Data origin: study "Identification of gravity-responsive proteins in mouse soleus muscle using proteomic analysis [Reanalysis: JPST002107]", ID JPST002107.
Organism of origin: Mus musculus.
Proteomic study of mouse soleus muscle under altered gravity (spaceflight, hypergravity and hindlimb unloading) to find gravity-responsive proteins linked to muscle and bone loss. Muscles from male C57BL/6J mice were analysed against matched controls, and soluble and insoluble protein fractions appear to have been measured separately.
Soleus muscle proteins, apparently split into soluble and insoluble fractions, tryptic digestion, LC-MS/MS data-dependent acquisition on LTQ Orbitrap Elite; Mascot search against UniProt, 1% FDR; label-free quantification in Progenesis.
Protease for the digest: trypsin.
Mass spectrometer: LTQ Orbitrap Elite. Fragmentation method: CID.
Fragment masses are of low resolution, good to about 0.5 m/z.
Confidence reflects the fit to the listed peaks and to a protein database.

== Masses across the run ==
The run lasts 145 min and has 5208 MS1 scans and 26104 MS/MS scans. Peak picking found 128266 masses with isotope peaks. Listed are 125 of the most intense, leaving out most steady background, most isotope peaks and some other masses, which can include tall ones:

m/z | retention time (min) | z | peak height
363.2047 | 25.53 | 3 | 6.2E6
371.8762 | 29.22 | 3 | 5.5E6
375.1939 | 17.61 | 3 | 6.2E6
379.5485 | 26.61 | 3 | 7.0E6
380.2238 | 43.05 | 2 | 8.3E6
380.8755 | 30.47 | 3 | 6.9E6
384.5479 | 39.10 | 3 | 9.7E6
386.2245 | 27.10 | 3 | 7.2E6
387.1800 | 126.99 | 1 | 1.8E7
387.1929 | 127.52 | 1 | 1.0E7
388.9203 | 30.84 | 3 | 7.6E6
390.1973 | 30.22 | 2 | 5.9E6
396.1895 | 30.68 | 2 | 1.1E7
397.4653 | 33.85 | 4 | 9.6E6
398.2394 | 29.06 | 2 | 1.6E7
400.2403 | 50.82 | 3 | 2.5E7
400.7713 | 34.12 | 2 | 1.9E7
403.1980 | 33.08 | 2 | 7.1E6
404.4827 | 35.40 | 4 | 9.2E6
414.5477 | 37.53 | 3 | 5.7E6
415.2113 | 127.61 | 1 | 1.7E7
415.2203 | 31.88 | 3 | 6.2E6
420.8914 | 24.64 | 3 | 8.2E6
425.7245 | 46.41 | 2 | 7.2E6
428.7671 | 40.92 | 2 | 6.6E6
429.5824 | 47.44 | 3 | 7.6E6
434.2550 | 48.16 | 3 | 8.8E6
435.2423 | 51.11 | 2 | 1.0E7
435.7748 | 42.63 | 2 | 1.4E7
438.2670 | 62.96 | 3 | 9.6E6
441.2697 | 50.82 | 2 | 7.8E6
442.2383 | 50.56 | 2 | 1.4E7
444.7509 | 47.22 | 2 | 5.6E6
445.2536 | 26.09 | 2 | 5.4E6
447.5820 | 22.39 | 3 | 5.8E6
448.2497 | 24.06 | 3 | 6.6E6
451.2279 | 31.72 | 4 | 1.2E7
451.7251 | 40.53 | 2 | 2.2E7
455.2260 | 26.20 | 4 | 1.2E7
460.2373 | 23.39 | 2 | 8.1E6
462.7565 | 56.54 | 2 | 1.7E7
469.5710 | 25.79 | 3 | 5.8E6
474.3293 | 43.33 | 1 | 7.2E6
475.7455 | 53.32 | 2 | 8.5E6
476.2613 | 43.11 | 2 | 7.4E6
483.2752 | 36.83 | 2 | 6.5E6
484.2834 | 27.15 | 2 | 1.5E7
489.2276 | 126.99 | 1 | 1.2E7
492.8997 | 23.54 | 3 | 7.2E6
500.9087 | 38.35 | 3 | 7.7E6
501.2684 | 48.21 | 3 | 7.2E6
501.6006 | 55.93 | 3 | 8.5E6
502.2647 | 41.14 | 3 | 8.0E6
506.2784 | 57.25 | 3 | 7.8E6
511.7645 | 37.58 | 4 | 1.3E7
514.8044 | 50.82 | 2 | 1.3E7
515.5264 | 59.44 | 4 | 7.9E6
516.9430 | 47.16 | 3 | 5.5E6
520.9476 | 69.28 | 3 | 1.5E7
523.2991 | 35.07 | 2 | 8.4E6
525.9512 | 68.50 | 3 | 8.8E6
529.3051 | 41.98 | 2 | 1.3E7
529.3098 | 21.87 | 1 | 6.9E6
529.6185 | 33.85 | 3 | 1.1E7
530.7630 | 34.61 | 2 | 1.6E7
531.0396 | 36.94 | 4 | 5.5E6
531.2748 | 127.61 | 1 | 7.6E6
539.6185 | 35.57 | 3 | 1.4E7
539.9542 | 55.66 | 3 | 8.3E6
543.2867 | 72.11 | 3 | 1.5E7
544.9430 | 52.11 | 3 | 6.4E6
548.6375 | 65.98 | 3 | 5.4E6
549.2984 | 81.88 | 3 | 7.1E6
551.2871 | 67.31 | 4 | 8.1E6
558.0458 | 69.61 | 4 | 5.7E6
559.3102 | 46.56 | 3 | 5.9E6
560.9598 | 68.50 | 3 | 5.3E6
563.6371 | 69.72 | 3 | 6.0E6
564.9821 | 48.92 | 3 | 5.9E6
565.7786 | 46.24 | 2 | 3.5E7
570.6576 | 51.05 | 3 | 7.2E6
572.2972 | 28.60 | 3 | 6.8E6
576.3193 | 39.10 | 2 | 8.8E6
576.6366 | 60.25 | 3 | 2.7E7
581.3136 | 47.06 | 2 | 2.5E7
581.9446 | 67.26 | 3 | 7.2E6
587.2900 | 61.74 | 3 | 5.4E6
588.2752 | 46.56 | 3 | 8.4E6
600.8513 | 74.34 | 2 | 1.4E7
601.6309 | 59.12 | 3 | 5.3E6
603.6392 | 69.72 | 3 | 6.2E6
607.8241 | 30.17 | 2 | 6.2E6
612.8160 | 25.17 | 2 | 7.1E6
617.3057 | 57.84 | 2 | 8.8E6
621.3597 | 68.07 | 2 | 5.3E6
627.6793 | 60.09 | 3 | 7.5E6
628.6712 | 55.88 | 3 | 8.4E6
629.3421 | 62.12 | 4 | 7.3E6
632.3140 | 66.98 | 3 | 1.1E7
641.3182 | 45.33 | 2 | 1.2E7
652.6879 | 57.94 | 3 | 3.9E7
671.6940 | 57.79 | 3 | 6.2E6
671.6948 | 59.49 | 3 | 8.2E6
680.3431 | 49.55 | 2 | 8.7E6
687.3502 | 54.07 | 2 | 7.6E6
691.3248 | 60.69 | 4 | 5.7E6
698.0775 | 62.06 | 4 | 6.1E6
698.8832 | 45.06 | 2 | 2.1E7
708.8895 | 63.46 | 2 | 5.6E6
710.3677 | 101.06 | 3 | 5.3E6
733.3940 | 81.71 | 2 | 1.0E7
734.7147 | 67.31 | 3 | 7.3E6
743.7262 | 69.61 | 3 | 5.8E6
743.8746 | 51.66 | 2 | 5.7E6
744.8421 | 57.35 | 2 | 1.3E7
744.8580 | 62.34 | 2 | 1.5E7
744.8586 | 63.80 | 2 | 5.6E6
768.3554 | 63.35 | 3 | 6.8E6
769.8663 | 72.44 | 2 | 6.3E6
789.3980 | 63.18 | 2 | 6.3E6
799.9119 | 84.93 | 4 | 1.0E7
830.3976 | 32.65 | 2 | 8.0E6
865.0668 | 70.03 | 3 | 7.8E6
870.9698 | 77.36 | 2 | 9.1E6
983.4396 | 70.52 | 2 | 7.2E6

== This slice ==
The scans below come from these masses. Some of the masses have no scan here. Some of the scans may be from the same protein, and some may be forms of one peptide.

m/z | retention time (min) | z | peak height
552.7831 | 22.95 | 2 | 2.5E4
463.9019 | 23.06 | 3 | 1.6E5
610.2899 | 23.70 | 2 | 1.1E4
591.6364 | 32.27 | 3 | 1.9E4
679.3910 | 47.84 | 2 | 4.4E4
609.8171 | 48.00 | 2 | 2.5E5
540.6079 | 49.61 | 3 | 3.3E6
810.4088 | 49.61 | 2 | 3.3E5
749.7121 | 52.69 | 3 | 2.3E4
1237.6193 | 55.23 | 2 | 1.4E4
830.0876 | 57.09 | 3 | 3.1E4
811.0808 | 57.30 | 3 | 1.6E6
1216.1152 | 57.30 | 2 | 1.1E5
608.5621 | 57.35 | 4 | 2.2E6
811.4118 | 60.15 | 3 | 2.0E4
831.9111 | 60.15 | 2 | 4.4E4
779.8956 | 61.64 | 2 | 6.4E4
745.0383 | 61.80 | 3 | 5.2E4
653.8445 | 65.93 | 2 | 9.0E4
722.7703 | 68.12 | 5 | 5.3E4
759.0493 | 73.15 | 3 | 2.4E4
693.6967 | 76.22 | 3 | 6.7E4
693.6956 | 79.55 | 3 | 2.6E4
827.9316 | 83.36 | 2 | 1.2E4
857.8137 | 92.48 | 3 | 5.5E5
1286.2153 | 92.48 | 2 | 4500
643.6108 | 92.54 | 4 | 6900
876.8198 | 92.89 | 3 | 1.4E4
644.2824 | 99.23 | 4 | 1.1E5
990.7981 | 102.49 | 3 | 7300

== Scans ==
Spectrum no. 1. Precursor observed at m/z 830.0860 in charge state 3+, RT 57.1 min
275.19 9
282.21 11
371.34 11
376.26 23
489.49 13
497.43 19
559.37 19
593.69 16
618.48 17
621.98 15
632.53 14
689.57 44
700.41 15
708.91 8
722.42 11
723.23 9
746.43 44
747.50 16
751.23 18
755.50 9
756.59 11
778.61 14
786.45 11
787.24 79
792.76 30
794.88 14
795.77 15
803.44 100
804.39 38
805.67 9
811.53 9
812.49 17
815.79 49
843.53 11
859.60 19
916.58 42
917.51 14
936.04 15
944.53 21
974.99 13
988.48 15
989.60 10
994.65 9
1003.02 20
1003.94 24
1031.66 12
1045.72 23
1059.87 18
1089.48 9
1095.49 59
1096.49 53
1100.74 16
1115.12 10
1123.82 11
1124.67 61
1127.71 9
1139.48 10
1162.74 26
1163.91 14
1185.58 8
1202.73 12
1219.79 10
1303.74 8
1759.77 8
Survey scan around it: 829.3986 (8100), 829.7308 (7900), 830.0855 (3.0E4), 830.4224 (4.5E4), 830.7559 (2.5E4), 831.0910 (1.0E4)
Peak assignments: -
First choice: unknown

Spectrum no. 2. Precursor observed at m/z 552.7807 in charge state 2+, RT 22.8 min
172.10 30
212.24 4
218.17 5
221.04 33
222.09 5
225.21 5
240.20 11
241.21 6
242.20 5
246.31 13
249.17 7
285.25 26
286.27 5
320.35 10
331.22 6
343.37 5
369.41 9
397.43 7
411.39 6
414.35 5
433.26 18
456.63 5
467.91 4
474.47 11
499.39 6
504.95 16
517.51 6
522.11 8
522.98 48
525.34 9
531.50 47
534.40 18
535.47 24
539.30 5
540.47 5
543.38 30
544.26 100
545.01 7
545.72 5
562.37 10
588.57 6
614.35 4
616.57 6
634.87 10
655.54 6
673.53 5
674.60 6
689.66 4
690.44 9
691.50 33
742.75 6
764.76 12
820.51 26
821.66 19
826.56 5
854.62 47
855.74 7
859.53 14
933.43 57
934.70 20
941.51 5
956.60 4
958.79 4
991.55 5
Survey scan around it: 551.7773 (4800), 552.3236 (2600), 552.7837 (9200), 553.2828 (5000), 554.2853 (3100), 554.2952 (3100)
Peak assignments:
172.10,b1+
218.17,y2+
285.25,b2+
397.43,b3-NH3+
414.35,b3+
433.26,y4+
525.34,b4-H2O+
543.38,b4+
544.26,parent-H2O++
562.37,y5+
673.53,y6-H2O+
691.50,y6+
820.51,y7+
859.53,a7+
933.43,y8+
941.51,b8-NH3+
First choice: (carb)-QLEEESKAK (90%)
Source protein: Myosin-4 (Myh4, Q5SX39) (or a close relative)

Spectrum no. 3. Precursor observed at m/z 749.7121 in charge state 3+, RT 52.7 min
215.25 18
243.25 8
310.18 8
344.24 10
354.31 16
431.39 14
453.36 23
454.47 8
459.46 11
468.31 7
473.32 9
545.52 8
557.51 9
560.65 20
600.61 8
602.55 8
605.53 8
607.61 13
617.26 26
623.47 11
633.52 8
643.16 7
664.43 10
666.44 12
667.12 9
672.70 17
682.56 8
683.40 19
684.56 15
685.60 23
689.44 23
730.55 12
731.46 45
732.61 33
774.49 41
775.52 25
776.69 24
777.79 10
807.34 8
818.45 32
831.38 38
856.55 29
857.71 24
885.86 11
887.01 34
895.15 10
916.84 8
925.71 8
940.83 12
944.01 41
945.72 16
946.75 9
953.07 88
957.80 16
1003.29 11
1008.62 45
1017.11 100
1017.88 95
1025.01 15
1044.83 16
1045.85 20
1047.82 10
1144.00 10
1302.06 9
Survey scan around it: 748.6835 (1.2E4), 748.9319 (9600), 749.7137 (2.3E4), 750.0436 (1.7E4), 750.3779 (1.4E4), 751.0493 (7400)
Peak assignments:
215.25,b2+
344.24,b3+
431.39,y3+
617.26,y9++
666.44,y10++
683.40,b6-NH3+
689.44,y5+
774.49,y12++
818.45,y6+
831.38,y13++
895.15,y14++
1017.11,y16++
1047.82,y8+
First choice: TLEDQLSEVK(cam)TKEEEQQR (60%) or TLEDQLSEVKTK(cam)EEEQQR (25%)
Same sequence; the site is what is uncertain.
Source protein: Myosin-4 (Myh4, Q5SX39)

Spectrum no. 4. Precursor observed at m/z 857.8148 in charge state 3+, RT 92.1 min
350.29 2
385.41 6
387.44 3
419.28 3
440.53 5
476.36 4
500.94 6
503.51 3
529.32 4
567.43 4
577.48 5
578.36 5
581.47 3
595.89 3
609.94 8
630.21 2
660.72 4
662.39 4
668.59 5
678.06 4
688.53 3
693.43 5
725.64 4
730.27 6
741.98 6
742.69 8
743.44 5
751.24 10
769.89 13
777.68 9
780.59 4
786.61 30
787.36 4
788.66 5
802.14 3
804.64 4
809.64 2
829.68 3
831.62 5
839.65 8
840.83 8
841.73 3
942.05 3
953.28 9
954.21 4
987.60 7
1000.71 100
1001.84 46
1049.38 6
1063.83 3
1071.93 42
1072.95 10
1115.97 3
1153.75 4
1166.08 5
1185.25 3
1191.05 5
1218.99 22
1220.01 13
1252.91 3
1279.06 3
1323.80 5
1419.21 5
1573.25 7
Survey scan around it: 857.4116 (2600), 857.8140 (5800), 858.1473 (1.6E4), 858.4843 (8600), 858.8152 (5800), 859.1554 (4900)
Peak assignments:
387.44,b4+
609.94,y11++
660.72,y12++
769.89,b7+
777.68,b15-H2O++
786.61,b15++
804.64,y7+
1000.71,y9+
1001.84,y9+ isotope
1071.93,y10+
1072.95,y10+ isotope
1153.75,b11+
1218.99,y11+
1220.01,y11+ isotope
1252.91,b12+
1419.21,y13+
First choice: VETGILRPGMVVTFAPVNITTEVK (90%)
Source protein: Elongation factor 1-alpha 2 (Eef1a2, P62631)

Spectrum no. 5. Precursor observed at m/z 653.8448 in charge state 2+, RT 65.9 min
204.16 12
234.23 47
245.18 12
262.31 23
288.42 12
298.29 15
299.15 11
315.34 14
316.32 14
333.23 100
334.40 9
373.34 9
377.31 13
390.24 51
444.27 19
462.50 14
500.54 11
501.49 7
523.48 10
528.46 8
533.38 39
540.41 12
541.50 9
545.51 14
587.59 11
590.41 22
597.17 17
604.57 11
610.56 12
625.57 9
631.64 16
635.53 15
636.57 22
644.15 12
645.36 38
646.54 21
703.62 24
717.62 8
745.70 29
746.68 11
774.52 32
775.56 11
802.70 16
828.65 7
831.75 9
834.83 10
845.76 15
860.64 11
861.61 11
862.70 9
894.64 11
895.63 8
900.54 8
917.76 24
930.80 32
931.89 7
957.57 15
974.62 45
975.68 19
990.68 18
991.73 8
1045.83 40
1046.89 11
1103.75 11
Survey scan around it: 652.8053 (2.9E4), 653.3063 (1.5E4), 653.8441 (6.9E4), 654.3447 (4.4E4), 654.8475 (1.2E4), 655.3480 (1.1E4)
Peak assignments:
234.23,a2+
245.18,b2-NH3+
262.31,b2+
333.23,y2+
373.34,y6++
377.31,b3+
462.50,y3+
523.48,y8++
533.38,y4+
545.51,b4-NH3+
597.17,y9++
745.70,y6+
746.68,y6+ isotope
774.52,b6+
775.56,b6+ isotope
828.65,b7-NH3+
845.76,b7+
930.80,y7+
931.89,y7+ isotope
957.57,b8-NH3+
974.62,b8+
975.68,b8+ isotope
1045.83,y8+
1046.89,y8+ isotope
First choice: NFDK(cam)VLAEWK (70%)
Source protein: Myosin-4 (Myh4, Q5SX39) (or a close relative), if the peptide is right

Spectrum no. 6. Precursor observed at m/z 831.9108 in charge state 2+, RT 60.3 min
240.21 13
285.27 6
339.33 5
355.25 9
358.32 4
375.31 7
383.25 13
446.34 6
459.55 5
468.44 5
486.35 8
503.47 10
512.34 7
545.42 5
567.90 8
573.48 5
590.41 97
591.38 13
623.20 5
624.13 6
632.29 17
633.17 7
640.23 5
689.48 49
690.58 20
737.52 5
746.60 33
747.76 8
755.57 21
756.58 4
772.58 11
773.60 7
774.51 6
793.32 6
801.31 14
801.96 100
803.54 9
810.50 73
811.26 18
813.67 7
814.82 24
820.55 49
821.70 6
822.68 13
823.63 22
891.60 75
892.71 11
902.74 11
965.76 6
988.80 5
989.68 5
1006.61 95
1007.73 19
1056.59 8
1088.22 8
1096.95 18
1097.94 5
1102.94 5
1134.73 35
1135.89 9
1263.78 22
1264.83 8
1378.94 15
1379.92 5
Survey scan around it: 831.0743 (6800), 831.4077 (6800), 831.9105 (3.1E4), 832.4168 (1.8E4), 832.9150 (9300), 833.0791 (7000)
Peak assignments:
285.27,b2+
358.32,y3-NH3+
375.31,y3+
383.25,b3-NH3+
446.34,y8++
486.35,y4-NH3+
503.47,y4+
512.34,b4-NH3+
567.90,y10++
573.48,y5-NH3+
590.41,y5+
591.38,y5+ isotope
632.29,y11++
689.48,y6+
690.58,y6+ isotope
737.52,y13-H2O++
746.60,y13++
755.57,b6-NH3+
756.58,b6-NH3+ isotope
772.58,b6+
773.60,b6+ isotope
803.54,y7-NH3+
820.55,y7+
821.70,y7+ isotope
891.60,y8+
892.71,y8+ isotope
1006.61,y9+
1007.73,y9+ isotope
1056.59,b9-NH3+
1134.73,y10+
1135.89,y10+ isotope
1263.78,y11+
1264.83,y11+ isotope
1378.94,y12+
1379.92,y12+ isotope
First choice: (carb)-QLDEKDAMVSQLSR (65%)
Source protein: Myosin-4 (Myh4, Q5SX39), if the peptide is right

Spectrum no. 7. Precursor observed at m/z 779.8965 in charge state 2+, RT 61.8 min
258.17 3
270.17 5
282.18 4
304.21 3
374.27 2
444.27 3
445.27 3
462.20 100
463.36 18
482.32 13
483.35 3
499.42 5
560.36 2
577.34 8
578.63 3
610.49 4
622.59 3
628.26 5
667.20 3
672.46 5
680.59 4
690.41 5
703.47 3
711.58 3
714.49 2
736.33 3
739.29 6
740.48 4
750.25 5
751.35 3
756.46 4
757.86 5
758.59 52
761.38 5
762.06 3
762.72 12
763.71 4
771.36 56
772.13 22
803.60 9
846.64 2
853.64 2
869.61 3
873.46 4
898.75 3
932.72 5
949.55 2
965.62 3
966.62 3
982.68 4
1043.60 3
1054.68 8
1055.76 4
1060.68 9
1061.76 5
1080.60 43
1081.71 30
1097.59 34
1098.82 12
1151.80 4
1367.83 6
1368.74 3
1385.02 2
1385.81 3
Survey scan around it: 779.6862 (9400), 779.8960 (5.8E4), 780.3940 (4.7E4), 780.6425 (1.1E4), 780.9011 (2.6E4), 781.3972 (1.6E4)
Peak assignments:
282.18,b2-NH3+
304.21,y2+
374.27,y3-NH3+
444.27,y4-H2O+
445.27,y4-NH3+
462.20,y4+
463.36,y4+ isotope
482.32,b4-NH3+
483.35,b4-NH3+ isotope
499.42,b4+
560.36,y5-NH3+
577.34,y5+
610.49,b5-NH3+
672.46,y6-H2O+
680.59,y12++
690.41,y6+
756.46,b6+
771.36,parent-H2O++
803.60,y7+
869.61,b7+
932.72,y8+
965.62,b8-NH3+
966.62,b8-NH3+ isotope
982.68,b8+
1043.60,y9-NH3+
1060.68,y9+
1061.76,y9+ isotope
1080.60,b9-NH3+
1081.71,b9-NH3+ isotope
1097.59,b9+
1151.80,b10-NH3+
1367.83,b12-NH3+
1368.74,b12-NH3+ isotope
First choice: (carb)-RVAEQELLDASER (80%)
Source protein: Myosin-4 (Myh4, Q5SX39), if the peptide is right

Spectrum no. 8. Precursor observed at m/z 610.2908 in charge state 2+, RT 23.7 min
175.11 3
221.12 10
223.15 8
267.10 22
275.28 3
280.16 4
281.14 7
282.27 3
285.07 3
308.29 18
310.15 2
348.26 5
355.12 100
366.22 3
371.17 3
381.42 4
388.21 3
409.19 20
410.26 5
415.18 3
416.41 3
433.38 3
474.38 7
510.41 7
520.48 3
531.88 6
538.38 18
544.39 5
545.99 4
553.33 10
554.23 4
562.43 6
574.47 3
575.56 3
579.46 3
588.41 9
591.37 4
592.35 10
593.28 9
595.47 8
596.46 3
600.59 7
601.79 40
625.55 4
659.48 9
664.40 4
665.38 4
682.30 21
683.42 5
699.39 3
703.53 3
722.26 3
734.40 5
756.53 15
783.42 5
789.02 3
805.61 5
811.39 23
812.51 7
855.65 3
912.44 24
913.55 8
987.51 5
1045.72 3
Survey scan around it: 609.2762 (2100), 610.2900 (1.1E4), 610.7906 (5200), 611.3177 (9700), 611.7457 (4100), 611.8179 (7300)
Peak assignments:
175.11,y1+
280.16,a2+
308.29,b2+
409.19,y3+ or b3+
510.41,a4+
538.38,y4+ or b4+
595.47,y5+
596.46,y5+ isotope
682.30,y6+ or b6+
783.42,a7+
811.39,y7+ or b7+
912.44,y8+
913.55,y8+ isotope
First choice: (cam)-LHTESGEFSR (45%) or LH(cam)TESGEFSR (30%)
Same sequence; the site is what is uncertain.
Source protein: Myosin-4 (Myh4, Q5SX39), if the peptide is right

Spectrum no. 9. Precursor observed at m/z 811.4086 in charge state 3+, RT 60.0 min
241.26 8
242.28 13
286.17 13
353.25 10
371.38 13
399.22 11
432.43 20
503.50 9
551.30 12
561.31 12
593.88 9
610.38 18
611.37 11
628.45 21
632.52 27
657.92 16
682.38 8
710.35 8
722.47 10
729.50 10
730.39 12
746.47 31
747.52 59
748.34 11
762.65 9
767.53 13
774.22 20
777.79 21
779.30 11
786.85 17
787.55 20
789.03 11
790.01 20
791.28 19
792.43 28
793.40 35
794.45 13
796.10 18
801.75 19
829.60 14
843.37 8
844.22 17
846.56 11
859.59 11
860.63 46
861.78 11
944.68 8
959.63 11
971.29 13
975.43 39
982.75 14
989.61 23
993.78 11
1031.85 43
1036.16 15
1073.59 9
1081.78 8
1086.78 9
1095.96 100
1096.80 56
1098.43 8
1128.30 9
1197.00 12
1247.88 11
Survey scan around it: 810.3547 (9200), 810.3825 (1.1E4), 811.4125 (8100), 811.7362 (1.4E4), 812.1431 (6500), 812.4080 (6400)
Peak assignments:
242.28,b2+
371.38,b3+
432.43,y4+
561.31,y5+
632.52,y6+
657.92,b11++
722.47,b12++
729.50,y7-H2O+
746.47,y13++
747.52,y7+
748.34,y7+ isotope
786.85,b13++
843.37,b14++
860.63,y8+
861.78,y8+ isotope
975.43,y17++
989.61,y9+
1031.85,y18++
1095.96,y19++
First choice: IKELTERAEDEEEIN(deam)AELTAK (98%)
Source protein: Myosin-4 (Myh4, Q5SX39)

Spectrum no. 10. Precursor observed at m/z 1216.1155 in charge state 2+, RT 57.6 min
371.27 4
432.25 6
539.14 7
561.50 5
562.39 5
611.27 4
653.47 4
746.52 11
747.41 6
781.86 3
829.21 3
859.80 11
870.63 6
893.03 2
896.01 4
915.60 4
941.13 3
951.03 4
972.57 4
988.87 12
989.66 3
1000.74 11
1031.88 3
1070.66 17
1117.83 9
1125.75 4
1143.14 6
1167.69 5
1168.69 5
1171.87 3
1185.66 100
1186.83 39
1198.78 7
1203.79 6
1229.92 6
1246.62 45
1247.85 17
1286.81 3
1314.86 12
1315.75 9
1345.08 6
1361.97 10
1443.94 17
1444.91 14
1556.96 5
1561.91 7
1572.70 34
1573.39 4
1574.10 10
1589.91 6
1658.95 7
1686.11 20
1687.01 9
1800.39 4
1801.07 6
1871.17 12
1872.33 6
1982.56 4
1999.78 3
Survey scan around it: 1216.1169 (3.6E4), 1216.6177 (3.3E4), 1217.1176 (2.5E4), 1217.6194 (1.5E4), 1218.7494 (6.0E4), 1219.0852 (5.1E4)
Peak assignments:
371.27,b3+
561.50,y5+
746.52,y7+
747.41,y7+ isotope
781.86,y14++
859.80,y8+
870.63,b7+
988.87,y9+
1000.74,b17++
1070.66,b9+
1117.83,y10+
1167.69,b10-H2O+
1185.66,b10+
1186.83,b10+ isotope
1229.92,y11-NH3+
1246.62,y11+
1286.81,a11+
1314.86,b11+
1315.75,b11+ isotope
1361.97,y12+
1443.94,b12+
1444.91,b12+ isotope
1561.91,y14+
1572.70,b13+
1686.11,b14+
1687.01,b14+ isotope
1871.17,b16+
1872.33,b16+ isotope
First choice: IKELTERAEDEEEINAELTAK (99%)
Source protein: Myosin-4 (Myh4, Q5SX39)

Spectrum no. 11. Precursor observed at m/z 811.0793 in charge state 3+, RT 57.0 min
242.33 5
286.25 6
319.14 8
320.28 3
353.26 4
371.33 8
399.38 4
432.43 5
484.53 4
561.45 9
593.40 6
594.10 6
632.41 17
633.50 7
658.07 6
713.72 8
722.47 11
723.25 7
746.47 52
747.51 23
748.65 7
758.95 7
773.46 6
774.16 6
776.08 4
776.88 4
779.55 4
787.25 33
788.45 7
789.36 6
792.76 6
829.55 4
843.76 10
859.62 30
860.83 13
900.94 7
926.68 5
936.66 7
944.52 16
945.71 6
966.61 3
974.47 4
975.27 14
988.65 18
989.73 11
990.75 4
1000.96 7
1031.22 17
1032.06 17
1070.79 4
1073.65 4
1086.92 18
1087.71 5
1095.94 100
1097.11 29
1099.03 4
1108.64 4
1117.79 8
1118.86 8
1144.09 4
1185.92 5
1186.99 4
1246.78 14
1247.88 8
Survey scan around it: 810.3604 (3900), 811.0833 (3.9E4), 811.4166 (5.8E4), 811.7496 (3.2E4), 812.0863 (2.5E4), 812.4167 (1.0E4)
Same neutral mass as scan 10, in a different charge state. The peaks in common include that scan's b3+, b9+, y5+, y7+, y8+, y9+, y10+ and y11+.
Peak assignments:
242.33,b2+
353.26,b3-H2O+
371.33,b3+
432.43,y4+
484.53,b4+
561.45,y5+
593.40,b10++
632.41,y6+
633.50,y6+ isotope
658.07,b11++
713.72,b12-H2O++
722.47,b12++
746.47,y7+
747.51,y7+ isotope
787.25,b13++
843.76,b14++
859.62,y8+
974.47,y17++
988.65,y9+
989.73,y9+ isotope
1031.22,y18++
1070.79,b9+
1095.94,y19++
1117.79,y10+
1246.78,y11+
1247.88,y11+ isotope
First choice: IKELTERAEDEEEINAELTAK (99%)
Source protein: Myosin-4 (Myh4, Q5SX39)

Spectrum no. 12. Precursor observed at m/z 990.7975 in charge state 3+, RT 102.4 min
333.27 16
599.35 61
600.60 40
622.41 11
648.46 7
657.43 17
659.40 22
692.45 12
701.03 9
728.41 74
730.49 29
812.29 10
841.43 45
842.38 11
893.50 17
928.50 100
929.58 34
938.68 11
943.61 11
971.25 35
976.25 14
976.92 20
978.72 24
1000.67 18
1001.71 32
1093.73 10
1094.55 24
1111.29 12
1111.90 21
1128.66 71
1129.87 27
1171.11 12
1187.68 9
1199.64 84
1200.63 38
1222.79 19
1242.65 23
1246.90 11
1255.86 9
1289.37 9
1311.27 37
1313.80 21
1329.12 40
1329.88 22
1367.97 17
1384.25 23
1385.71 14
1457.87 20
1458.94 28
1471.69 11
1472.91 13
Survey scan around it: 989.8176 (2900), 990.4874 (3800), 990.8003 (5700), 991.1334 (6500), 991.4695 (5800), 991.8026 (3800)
Peak assignments:
333.27,y3+
599.35,y5+
600.60,y11++
648.46,b11-H2O++
657.43,b5+ or b11++
701.03,b12++
728.41,y6+
841.43,y7+
842.38,y7+ isotope
928.50,y8+
929.58,y8+ isotope
1001.71,b8+
1093.73,y20++
1128.66,y10+
1199.64,y11+
1200.63,y11+ isotope
1242.65,b10+
1313.80,b11+
1384.25,b24++
First choice: (carb)-QIDQEKSELQASLEEAEASLEHEEGK (80%)
Source protein: Myosin-4 (Myh4, Q5SX39), if the peptide is right

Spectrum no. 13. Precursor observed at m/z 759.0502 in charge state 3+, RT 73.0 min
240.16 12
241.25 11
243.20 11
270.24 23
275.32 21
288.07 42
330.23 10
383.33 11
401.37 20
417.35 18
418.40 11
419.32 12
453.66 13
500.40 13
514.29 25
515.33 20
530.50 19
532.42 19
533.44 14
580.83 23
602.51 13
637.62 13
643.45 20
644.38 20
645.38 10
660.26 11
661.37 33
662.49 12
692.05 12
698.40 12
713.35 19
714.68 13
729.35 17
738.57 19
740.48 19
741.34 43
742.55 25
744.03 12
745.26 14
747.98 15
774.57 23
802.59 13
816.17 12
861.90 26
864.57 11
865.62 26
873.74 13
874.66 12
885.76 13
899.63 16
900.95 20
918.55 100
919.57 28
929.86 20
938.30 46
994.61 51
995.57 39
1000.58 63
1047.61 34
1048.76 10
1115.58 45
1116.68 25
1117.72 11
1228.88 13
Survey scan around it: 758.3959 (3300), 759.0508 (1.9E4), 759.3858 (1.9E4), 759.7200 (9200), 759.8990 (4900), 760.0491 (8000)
Peak assignments:
270.24,b2-H2O+
275.32,y2+
383.33,b3-H2O+
401.37,b3+
530.50,b4+
532.42,y4+
580.83,y10++
643.45,y5-H2O+
644.38,y5-NH3+
645.38,y5-NH3+ isotope
661.37,y5+
662.49,y5+ isotope
774.57,y6+
873.74,y15++
918.55,y8+
919.57,y8+ isotope
938.30,y16++
994.61,y17++
1000.58,b8+
1047.61,y9+
1048.76,y9+ isotope
1115.58,b9+
1116.68,b9+ isotope
First choice: TK(cm)LEQQVDDLEGSLEQEKK (70%)
Source protein: Myosin-4 (Myh4, Q5SX39) (or a close relative), if the peptide is right

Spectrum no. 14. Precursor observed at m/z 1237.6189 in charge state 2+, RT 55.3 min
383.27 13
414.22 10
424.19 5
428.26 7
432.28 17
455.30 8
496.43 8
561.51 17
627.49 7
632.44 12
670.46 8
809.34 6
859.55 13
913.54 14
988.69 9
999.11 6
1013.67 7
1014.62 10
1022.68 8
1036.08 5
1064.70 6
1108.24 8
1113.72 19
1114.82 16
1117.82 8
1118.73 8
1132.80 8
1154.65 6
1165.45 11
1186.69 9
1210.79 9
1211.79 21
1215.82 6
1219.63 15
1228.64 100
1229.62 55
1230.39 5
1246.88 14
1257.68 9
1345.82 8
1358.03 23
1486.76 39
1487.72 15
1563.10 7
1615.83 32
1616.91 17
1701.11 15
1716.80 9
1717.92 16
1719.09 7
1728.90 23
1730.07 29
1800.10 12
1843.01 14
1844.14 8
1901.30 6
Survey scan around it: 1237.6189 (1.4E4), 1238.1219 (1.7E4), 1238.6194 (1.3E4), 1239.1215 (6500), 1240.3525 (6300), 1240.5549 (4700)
Compared with scan 10, the neutral mass is about 43.01 Da heavier. Shared peaks include scan 10's y5+, y8+, y9+, y10+ and y11+. Shifted by that mass: scan 10's b3+ to 414.22, b7+ to 913.54, b9+ to 1113.72, b12+ to 1486.76, b13+ to 1615.83.
Peak assignments:
414.22,b3+
432.28,y4+
561.51,y5+
632.44,y6+
859.55,y8+
913.54,b7+
988.69,y9+
1113.72,b9+
1114.82,b9+ isotope
1117.82,y10+
1210.79,b10-H2O+
1246.88,y11+
1486.76,b12+
1487.72,b12+ isotope
1615.83,b13+
1616.91,b13+ isotope
1717.92,y15+
1719.09,y15+ isotope
1728.90,b14+
1730.07,b14+ isotope
1843.01,b15+
1844.14,b15+ isotope
First choice: IK(carb)ELTERAEDEEEINAELTAK (70%) or (carb)-IKELTERAEDEEEINAELTAK (20%)
Same sequence; the site is what is uncertain.
Source protein: Myosin-4 (Myh4, Q5SX39)

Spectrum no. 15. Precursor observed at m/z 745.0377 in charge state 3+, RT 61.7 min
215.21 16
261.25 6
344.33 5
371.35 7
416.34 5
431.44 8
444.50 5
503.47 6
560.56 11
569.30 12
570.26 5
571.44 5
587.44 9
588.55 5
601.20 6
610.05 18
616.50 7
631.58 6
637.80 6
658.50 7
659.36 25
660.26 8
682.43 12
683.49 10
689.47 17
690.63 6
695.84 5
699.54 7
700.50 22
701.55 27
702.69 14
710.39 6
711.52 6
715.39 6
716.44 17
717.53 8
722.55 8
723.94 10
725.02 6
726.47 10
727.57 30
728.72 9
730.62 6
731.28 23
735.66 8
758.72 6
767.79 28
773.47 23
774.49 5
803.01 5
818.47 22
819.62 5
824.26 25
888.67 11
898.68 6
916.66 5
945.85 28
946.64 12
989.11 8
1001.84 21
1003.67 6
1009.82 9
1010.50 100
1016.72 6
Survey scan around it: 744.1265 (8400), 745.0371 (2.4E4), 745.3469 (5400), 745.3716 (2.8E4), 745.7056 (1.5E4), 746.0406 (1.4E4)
Peak assignments:
215.21,b2+
344.33,b3+
431.44,y3+
560.56,y4+
569.30,b5-H2O+
570.26,b5-H2O+ isotope
587.44,b5+
610.05,y9++
659.36,y10++
682.43,b6-H2O+
689.47,y5+
690.63,y5+ isotope
699.54,b12-H2O++
700.50,b6+
723.94,y11++
767.79,y12++
818.47,y6+
819.62,y6+ isotope
824.26,y13++
916.66,b8+
945.85,y15++
First choice: TLEDQLSEVK(carb)TKEEEQQR (45%) or TLEDQLSEVKTK(carb)EEEQQR (40%)
Same sequence; the site is what is uncertain.
Source protein: Myosin-4 (Myh4, Q5SX39)

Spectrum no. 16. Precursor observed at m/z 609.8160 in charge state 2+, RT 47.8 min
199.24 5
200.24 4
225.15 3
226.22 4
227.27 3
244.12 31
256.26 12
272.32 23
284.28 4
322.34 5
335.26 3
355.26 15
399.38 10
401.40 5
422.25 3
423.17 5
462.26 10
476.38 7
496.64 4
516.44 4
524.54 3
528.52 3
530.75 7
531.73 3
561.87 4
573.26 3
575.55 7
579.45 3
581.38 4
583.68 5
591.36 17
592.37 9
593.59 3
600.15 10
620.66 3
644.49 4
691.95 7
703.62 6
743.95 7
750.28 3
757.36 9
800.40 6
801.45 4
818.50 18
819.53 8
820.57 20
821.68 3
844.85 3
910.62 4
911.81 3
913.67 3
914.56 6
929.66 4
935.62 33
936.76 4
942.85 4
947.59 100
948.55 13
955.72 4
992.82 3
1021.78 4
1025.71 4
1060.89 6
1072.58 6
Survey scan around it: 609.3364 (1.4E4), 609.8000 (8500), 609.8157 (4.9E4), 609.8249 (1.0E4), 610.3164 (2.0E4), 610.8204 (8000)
Peak assignments:
244.12,a2+
272.32,b2+
401.40,b3+
462.26,y4+
516.44,b4+
575.55,y5+
644.49,b5+
703.62,y6+
757.36,b6+
818.50,y7+
819.53,y7+ isotope
929.66,y8-H2O+
947.59,y8+
948.55,y8+ isotope
1072.58,b9+
First choice: (cam)-TLEDQLSEVK (75%)
Source protein: Myosin-4 (Myh4, Q5SX39), if the peptide is right

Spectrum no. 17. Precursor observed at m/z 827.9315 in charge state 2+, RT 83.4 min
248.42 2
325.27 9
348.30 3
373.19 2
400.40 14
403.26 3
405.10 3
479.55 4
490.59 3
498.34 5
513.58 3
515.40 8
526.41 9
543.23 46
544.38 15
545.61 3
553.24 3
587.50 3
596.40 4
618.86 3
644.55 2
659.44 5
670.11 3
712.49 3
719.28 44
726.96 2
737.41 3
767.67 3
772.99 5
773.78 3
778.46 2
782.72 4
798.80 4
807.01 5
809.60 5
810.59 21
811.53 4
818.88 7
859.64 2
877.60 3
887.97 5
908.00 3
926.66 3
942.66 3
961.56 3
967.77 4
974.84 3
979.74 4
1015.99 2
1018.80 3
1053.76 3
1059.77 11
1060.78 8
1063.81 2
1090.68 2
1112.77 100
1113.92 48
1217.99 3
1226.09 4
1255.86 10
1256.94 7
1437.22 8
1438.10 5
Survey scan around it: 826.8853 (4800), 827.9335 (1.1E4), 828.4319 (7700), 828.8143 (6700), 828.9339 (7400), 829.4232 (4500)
Peak assignments:
400.40,y4+
513.58,y5+
515.40,a5+
526.41,b5-NH3+
543.23,b5+
544.38,b5+ isotope
719.28,y13++
1112.77,y10+
1113.92,y10+ isotope
1255.86,b11+
1256.94,b11+ isotope
First choice: M(ox)APNIPLEMELPGVK (99%)
Source protein: PDZ and LIM domain protein 3 (Pdlim3, A0A1B0GSX6)

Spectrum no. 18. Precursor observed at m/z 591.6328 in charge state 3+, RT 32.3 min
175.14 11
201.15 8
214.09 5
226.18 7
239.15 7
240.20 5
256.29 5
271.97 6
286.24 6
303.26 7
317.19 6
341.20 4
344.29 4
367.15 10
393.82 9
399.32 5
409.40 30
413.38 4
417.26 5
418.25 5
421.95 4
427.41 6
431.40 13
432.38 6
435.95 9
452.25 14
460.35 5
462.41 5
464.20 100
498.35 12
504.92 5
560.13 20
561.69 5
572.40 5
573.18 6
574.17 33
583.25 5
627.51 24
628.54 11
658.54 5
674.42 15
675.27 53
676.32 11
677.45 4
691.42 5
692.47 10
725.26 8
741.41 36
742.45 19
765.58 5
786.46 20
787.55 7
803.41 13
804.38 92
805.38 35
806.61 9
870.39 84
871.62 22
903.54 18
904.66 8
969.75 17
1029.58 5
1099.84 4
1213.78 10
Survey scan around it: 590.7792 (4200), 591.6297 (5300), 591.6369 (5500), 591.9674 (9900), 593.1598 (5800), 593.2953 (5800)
Peak assignments:
175.14,y1+
239.15,b2-NH3+
256.29,b2+
286.24,y2-NH3+
303.26,y2+
367.15,b3-H2O+
413.38,y3-H2O+
431.40,y3+
435.95,b7++
452.25,y7++
498.35,b4+
560.13,y4+
574.17,y9++
627.51,b5+
628.54,b5+ isotope
675.27,y5+
676.32,y5+ isotope
741.41,b6+
742.45,b6+ isotope
786.46,y6-H2O+
787.55,y6-H2O+ isotope
804.38,y6+
805.38,y6+ isotope
870.39,b7+
903.54,y7+
904.66,y7+ isotope
969.75,b8+
1213.78,b10+
First choice: VRELENEVEN(deam)EQKR (90%) or VRELENEVENEQ(deam)KR (5%)
Same sequence; the site is what is uncertain.
Source protein: Myosin-4 (Myh4, Q5SX39)

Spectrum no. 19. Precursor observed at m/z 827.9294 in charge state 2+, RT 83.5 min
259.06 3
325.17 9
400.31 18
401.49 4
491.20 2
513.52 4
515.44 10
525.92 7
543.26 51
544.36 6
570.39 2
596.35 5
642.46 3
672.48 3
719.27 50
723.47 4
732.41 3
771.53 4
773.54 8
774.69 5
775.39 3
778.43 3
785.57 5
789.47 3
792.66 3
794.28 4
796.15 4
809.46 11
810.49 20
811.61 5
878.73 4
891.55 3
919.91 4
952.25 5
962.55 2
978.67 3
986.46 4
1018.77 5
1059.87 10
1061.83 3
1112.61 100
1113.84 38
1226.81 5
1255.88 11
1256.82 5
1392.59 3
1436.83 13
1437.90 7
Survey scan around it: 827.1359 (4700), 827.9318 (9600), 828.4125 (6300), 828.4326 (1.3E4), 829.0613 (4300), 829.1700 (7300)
The same precursor as scan 17 and at about the same time. The peaks in common include scan 17's b5+, y4+, y5+, y10+ and y13++.
Peak assignments:
400.31,y4+
401.49,y4+ isotope
513.52,y5+
515.44,a5+
543.26,b5+
544.36,b5+ isotope
642.46,y6+
719.27,y13++
773.54,y7+
1112.61,y10+
1436.83,y13+
1437.90,y13+ isotope
First choice: M(ox)APNIPLEMELPGVK (90%)
Source protein: PDZ and LIM domain protein 3 (Pdlim3, A0A1B0GSX6)

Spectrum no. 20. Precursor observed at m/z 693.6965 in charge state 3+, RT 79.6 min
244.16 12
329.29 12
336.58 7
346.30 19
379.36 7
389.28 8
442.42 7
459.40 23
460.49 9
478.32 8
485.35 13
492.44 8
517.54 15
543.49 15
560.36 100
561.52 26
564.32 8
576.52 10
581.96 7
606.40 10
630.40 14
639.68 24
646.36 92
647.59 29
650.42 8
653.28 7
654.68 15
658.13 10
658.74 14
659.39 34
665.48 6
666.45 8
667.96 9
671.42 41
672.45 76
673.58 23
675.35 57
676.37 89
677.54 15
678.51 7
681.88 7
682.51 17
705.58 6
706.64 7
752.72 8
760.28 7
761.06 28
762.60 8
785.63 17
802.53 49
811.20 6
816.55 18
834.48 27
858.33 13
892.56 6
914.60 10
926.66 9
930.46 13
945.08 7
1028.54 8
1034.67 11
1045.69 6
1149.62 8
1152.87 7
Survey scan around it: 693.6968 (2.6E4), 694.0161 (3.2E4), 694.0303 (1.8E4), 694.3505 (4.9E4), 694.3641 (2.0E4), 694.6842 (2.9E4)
Peak assignments:
329.29,y2-NH3+
346.30,y2+
442.42,y3-NH3+
459.40,y3+
460.49,y3+ isotope
560.36,y4+
561.52,y4+ isotope
576.52,b5+
639.68,b11++
671.42,y5-H2O+
672.45,y5-NH3+
673.58,y5-NH3+ isotope
705.58,b6+
752.72,y12++
802.53,y6+
811.20,b14++
816.55,b7-H2O+
834.48,b7+
926.66,y15++
930.46,y7+
1034.67,b9+
1045.69,y8+
1149.62,b10+
First choice: VKNAYEESLDQLETLK(carb)R (90%)
Source protein: Myosin-4 (Myh4, Q5SX39)

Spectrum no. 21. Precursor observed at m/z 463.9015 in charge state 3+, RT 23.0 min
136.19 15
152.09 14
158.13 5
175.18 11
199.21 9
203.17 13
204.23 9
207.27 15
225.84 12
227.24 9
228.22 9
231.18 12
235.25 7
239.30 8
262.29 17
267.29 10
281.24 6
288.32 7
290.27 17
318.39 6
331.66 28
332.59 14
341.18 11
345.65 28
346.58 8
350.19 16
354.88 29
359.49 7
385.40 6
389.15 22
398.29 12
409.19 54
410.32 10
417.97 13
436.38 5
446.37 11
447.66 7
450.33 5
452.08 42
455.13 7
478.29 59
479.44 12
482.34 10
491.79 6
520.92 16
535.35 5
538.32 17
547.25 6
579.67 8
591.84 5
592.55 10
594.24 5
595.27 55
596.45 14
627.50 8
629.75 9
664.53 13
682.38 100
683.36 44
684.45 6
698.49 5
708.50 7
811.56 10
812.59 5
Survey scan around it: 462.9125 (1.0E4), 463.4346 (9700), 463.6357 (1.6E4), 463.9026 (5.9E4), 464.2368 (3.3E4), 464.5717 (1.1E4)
Peak assignments:
158.13,y1-NH3+
175.18,y1+
228.22,b2+
262.29,y2+
290.27,b5++
341.18,b3+
354.88,b6++
398.29,b7++
409.19,y3+
410.32,y3+ isotope
417.97,b8-H2O++
450.33,a4+
478.29,b4+
479.44,b4+ isotope
482.34,b9-H2O++
538.32,y4+
595.27,y5+
596.45,y5+ isotope
682.38,y6+
683.36,y6+ isotope
708.50,b6+
First choice: ARLHTESGEFSR (99%)
Source protein: Myosin-4 (Myh4, Q5SX39)

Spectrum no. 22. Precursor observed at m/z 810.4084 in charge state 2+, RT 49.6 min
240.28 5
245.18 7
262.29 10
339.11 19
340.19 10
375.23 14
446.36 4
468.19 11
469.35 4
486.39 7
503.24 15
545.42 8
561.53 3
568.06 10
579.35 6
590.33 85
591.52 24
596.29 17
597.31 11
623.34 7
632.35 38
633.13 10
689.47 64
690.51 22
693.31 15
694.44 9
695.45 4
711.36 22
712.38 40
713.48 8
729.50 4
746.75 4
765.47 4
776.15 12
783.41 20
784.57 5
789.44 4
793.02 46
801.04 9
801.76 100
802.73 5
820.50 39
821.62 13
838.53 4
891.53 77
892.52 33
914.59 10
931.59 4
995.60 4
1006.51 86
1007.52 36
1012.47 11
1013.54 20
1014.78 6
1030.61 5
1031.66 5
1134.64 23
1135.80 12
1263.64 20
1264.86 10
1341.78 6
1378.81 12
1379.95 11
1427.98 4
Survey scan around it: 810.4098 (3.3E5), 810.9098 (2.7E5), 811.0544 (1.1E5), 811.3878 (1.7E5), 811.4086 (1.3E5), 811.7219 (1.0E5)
Peak assignments:
245.18,y2-NH3+
262.29,y2+
339.11,b3-H2O+
375.23,y3+
446.36,y8++
468.19,b4-H2O+
503.24,y4+
568.06,y10++
590.33,y5+
591.52,y5+ isotope
596.29,b5-H2O+
632.35,y11++
689.47,y6+
690.51,y6+ isotope
711.36,b6-H2O+
712.38,b6-NH3+
713.48,b6-NH3+ isotope
729.50,b6+
783.41,b7-NH3+
784.57,b7-NH3+ isotope
801.76,parent-H2O++
820.50,y7+
821.62,y7+ isotope
891.53,y8+
892.52,y8+ isotope
931.59,b8+
1006.51,y9+
1007.52,y9+ isotope
1012.47,b9-H2O+
1013.54,b9-NH3+
1030.61,b9+
1134.64,y10+
1135.80,y10+ isotope
1263.64,y11+
1341.78,b12-NH3+
1378.81,y12+
1379.95,y12+ isotope
First choice: QLDEKDAMVSQLSR (99%)
Source protein: Myosin-4 (Myh4, Q5SX39)

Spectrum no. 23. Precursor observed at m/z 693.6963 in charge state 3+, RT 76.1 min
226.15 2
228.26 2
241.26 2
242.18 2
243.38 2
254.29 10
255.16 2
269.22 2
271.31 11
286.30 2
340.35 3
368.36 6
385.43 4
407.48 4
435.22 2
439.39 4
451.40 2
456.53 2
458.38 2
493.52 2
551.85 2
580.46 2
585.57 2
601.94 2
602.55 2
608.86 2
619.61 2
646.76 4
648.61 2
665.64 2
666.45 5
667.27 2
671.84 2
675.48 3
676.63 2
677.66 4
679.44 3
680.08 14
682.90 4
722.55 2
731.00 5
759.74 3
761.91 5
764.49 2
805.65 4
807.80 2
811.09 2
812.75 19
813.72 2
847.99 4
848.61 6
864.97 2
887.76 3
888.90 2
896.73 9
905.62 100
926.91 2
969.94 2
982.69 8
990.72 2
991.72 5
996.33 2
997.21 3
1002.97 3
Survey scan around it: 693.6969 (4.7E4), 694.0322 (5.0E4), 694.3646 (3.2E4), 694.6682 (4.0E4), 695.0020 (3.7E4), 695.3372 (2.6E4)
Peak assignments:
254.29,b2-NH3+
271.31,b2+
368.36,b3-NH3+
385.43,b3+
619.61,b5+
646.76,y5+
666.45,y11++
731.00,y12++
759.74,y6+
812.75,y13++
887.76,y7+
990.72,y16++
First choice: VK(carb)NAYEESLDQLETLKR (55%) or (carb)-VKNAYEESLDQLETLKR (30%)
Same sequence; the site is what is uncertain.
Source protein: Myosin-4 (Myh4, Q5SX39)

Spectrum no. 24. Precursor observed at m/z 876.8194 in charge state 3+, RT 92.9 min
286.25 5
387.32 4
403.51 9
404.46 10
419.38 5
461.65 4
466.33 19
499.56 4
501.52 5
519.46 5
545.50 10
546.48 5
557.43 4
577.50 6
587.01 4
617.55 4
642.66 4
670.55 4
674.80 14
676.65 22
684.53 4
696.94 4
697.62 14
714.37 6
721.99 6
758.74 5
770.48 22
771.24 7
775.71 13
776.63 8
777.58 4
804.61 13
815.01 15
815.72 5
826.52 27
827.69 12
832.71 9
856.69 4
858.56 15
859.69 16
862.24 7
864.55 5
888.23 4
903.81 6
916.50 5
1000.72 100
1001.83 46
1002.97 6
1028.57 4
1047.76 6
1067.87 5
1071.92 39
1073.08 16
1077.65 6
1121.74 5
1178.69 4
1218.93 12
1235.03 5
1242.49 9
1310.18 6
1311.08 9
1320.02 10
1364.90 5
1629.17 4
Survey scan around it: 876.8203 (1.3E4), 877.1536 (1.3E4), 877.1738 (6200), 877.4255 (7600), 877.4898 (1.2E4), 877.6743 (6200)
Against scan 4, the neutral mass is about 57.01 Da heavier. Shared peaks include scan 4's y7+, y9+, y10+ and y11+. Moved by the same mass, divided by the ion's charge: scan 4's b7+ to 826.52, b15++ to 815.01.
Peak assignments:
286.25,b2+
387.32,b3+
557.43,b5+
577.50,y5+
670.55,b6+
770.48,b14-H2O++
804.61,y7+
815.01,b15++
826.52,b7+
827.69,b7+ isotope
903.81,y8+
1000.72,y9+
1001.83,y9+ isotope
1071.92,y10+
1073.08,y10+ isotope
1121.74,y21++
1218.93,y11+
1320.02,y12+
1629.17,b15+
First choice: (cam)-VETGILRPGMVVTFAPVNITTEVK (70%)
Source protein: Elongation factor 1-alpha 2 (Eef1a2, P62631), if the peptide is right

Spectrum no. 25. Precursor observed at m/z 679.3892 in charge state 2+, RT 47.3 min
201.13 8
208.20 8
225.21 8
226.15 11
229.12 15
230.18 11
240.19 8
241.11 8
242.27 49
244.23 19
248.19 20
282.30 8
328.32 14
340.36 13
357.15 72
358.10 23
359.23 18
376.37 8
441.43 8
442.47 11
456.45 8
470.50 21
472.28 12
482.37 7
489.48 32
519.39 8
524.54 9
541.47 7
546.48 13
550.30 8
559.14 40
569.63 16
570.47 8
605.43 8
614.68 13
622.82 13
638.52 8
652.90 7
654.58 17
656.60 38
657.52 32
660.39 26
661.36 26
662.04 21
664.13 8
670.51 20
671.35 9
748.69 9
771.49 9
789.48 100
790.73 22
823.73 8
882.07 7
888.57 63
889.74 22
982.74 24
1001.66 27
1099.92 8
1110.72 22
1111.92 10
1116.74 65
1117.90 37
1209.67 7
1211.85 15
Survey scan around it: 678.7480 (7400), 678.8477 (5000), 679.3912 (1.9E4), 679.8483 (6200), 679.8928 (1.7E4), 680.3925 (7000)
Peak assignments:
225.21,b2-NH3+
242.27,b2+
248.19,y2+
340.36,b3-NH3+
357.15,b3+
358.10,b3+ isotope
376.37,y3+
442.47,a4+
470.50,b4+
472.28,y4-NH3+
489.48,y4+
541.47,a5+
559.14,y9++
670.51,parent-H2O++
771.49,y6-H2O+
789.48,y6+
888.57,y7+
889.74,y7+ isotope
982.74,b8+
1001.66,y8+
1110.72,b9+
1111.92,b9+ isotope
1116.74,y9+
1117.90,y9+ isotope
1211.85,b10+
First choice: LQDLVDK(cam)LQTK (65%) or LQDLVD(cam)KLQTK (10%)
Same sequence; the site is what is uncertain.
Source protein: Myosin-4 (Myh4, Q5SX39), if the peptide is right

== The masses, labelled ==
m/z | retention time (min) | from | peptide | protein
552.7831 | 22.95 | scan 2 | (carb)-QLEEESKAK | Myh4 (or a close relative)
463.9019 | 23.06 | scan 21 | ARLHTESGEFSR | Myh4
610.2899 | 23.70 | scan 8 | (cam)-LHTESGEFSR (only a guess) | Myh4, if the peptide is right
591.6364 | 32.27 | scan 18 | VRELENEVEN(deam)EQKR (site uncertain) | Myh4
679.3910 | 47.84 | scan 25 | LQDLVDK(cam)LQTK (uncertain) | Myh4, if the peptide is right
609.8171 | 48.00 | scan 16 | (cam)-TLEDQLSEVK (uncertain) | Myh4, if the peptide is right
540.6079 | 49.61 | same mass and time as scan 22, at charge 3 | QLDEKDAMVSQLSR | Myh4
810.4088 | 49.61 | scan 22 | QLDEKDAMVSQLSR | Myh4
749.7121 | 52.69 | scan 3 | TLEDQLSEVK(cam)TKEEEQQR (site uncertain) | Myh4
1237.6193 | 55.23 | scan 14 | IK(carb)ELTERAEDEEEINAELTAK (site uncertain) | Myh4
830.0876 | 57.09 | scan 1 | unlabelled | -
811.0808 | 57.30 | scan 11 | IKELTERAEDEEEINAELTAK | Myh4
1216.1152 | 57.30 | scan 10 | IKELTERAEDEEEINAELTAK | Myh4
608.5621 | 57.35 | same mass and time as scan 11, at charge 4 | IKELTERAEDEEEINAELTAK | Myh4
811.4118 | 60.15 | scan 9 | IKELTERAEDEEEIN(deam)AELTAK | Myh4
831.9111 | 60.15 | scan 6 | (carb)-QLDEKDAMVSQLSR (uncertain) | Myh4, if the peptide is right
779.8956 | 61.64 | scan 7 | (carb)-RVAEQELLDASER (uncertain) | Myh4, if the peptide is right
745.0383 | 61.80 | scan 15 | TLEDQLSEVK(carb)TKEEEQQR (site uncertain) | Myh4
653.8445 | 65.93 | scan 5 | NFDK(cam)VLAEWK (uncertain) | Myh4 (or a close relative), if the peptide is right
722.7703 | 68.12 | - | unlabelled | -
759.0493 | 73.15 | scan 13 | TK(cm)LEQQVDDLEGSLEQEKK (uncertain) | Myh4 (or a close relative), if the peptide is right
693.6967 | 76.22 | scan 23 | VK(carb)NAYEESLDQLETLKR (site uncertain) | Myh4
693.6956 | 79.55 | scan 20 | VKNAYEESLDQLETLK(carb)R | Myh4
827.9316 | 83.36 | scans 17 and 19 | M(ox)APNIPLEMELPGVK | Pdlim3
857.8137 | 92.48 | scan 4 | VETGILRPGMVVTFAPVNITTEVK | Eef1a2
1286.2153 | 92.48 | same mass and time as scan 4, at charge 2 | VETGILRPGMVVTFAPVNITTEVK | Eef1a2
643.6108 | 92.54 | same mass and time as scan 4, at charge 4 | VETGILRPGMVVTFAPVNITTEVK | Eef1a2
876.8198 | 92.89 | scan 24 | (cam)-VETGILRPGMVVTFAPVNITTEVK (uncertain) | Eef1a2, if the peptide is right
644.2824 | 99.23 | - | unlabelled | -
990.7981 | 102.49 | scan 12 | (carb)-QIDQEKSELQASLEEAEASLEHEEGK (uncertain) | Myh4, if the peptide is right

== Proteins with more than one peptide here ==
- Scans 2, 3, 9, 10, 11, 14, 15, 18, 20, 21, 22 and 23: 7 peptides of Myosin-4 (Myh4, Q5SX39). These scans cover residues 923-943, 1255-1272, 1282-1307, 1322-1330, 1488-1504 and 1823-1836 of its 1939 residues. 1 of the peptides could also come from a close relative. Scans 5, 6, 7, 8, 12, 13, 16 and 25 may belong here too.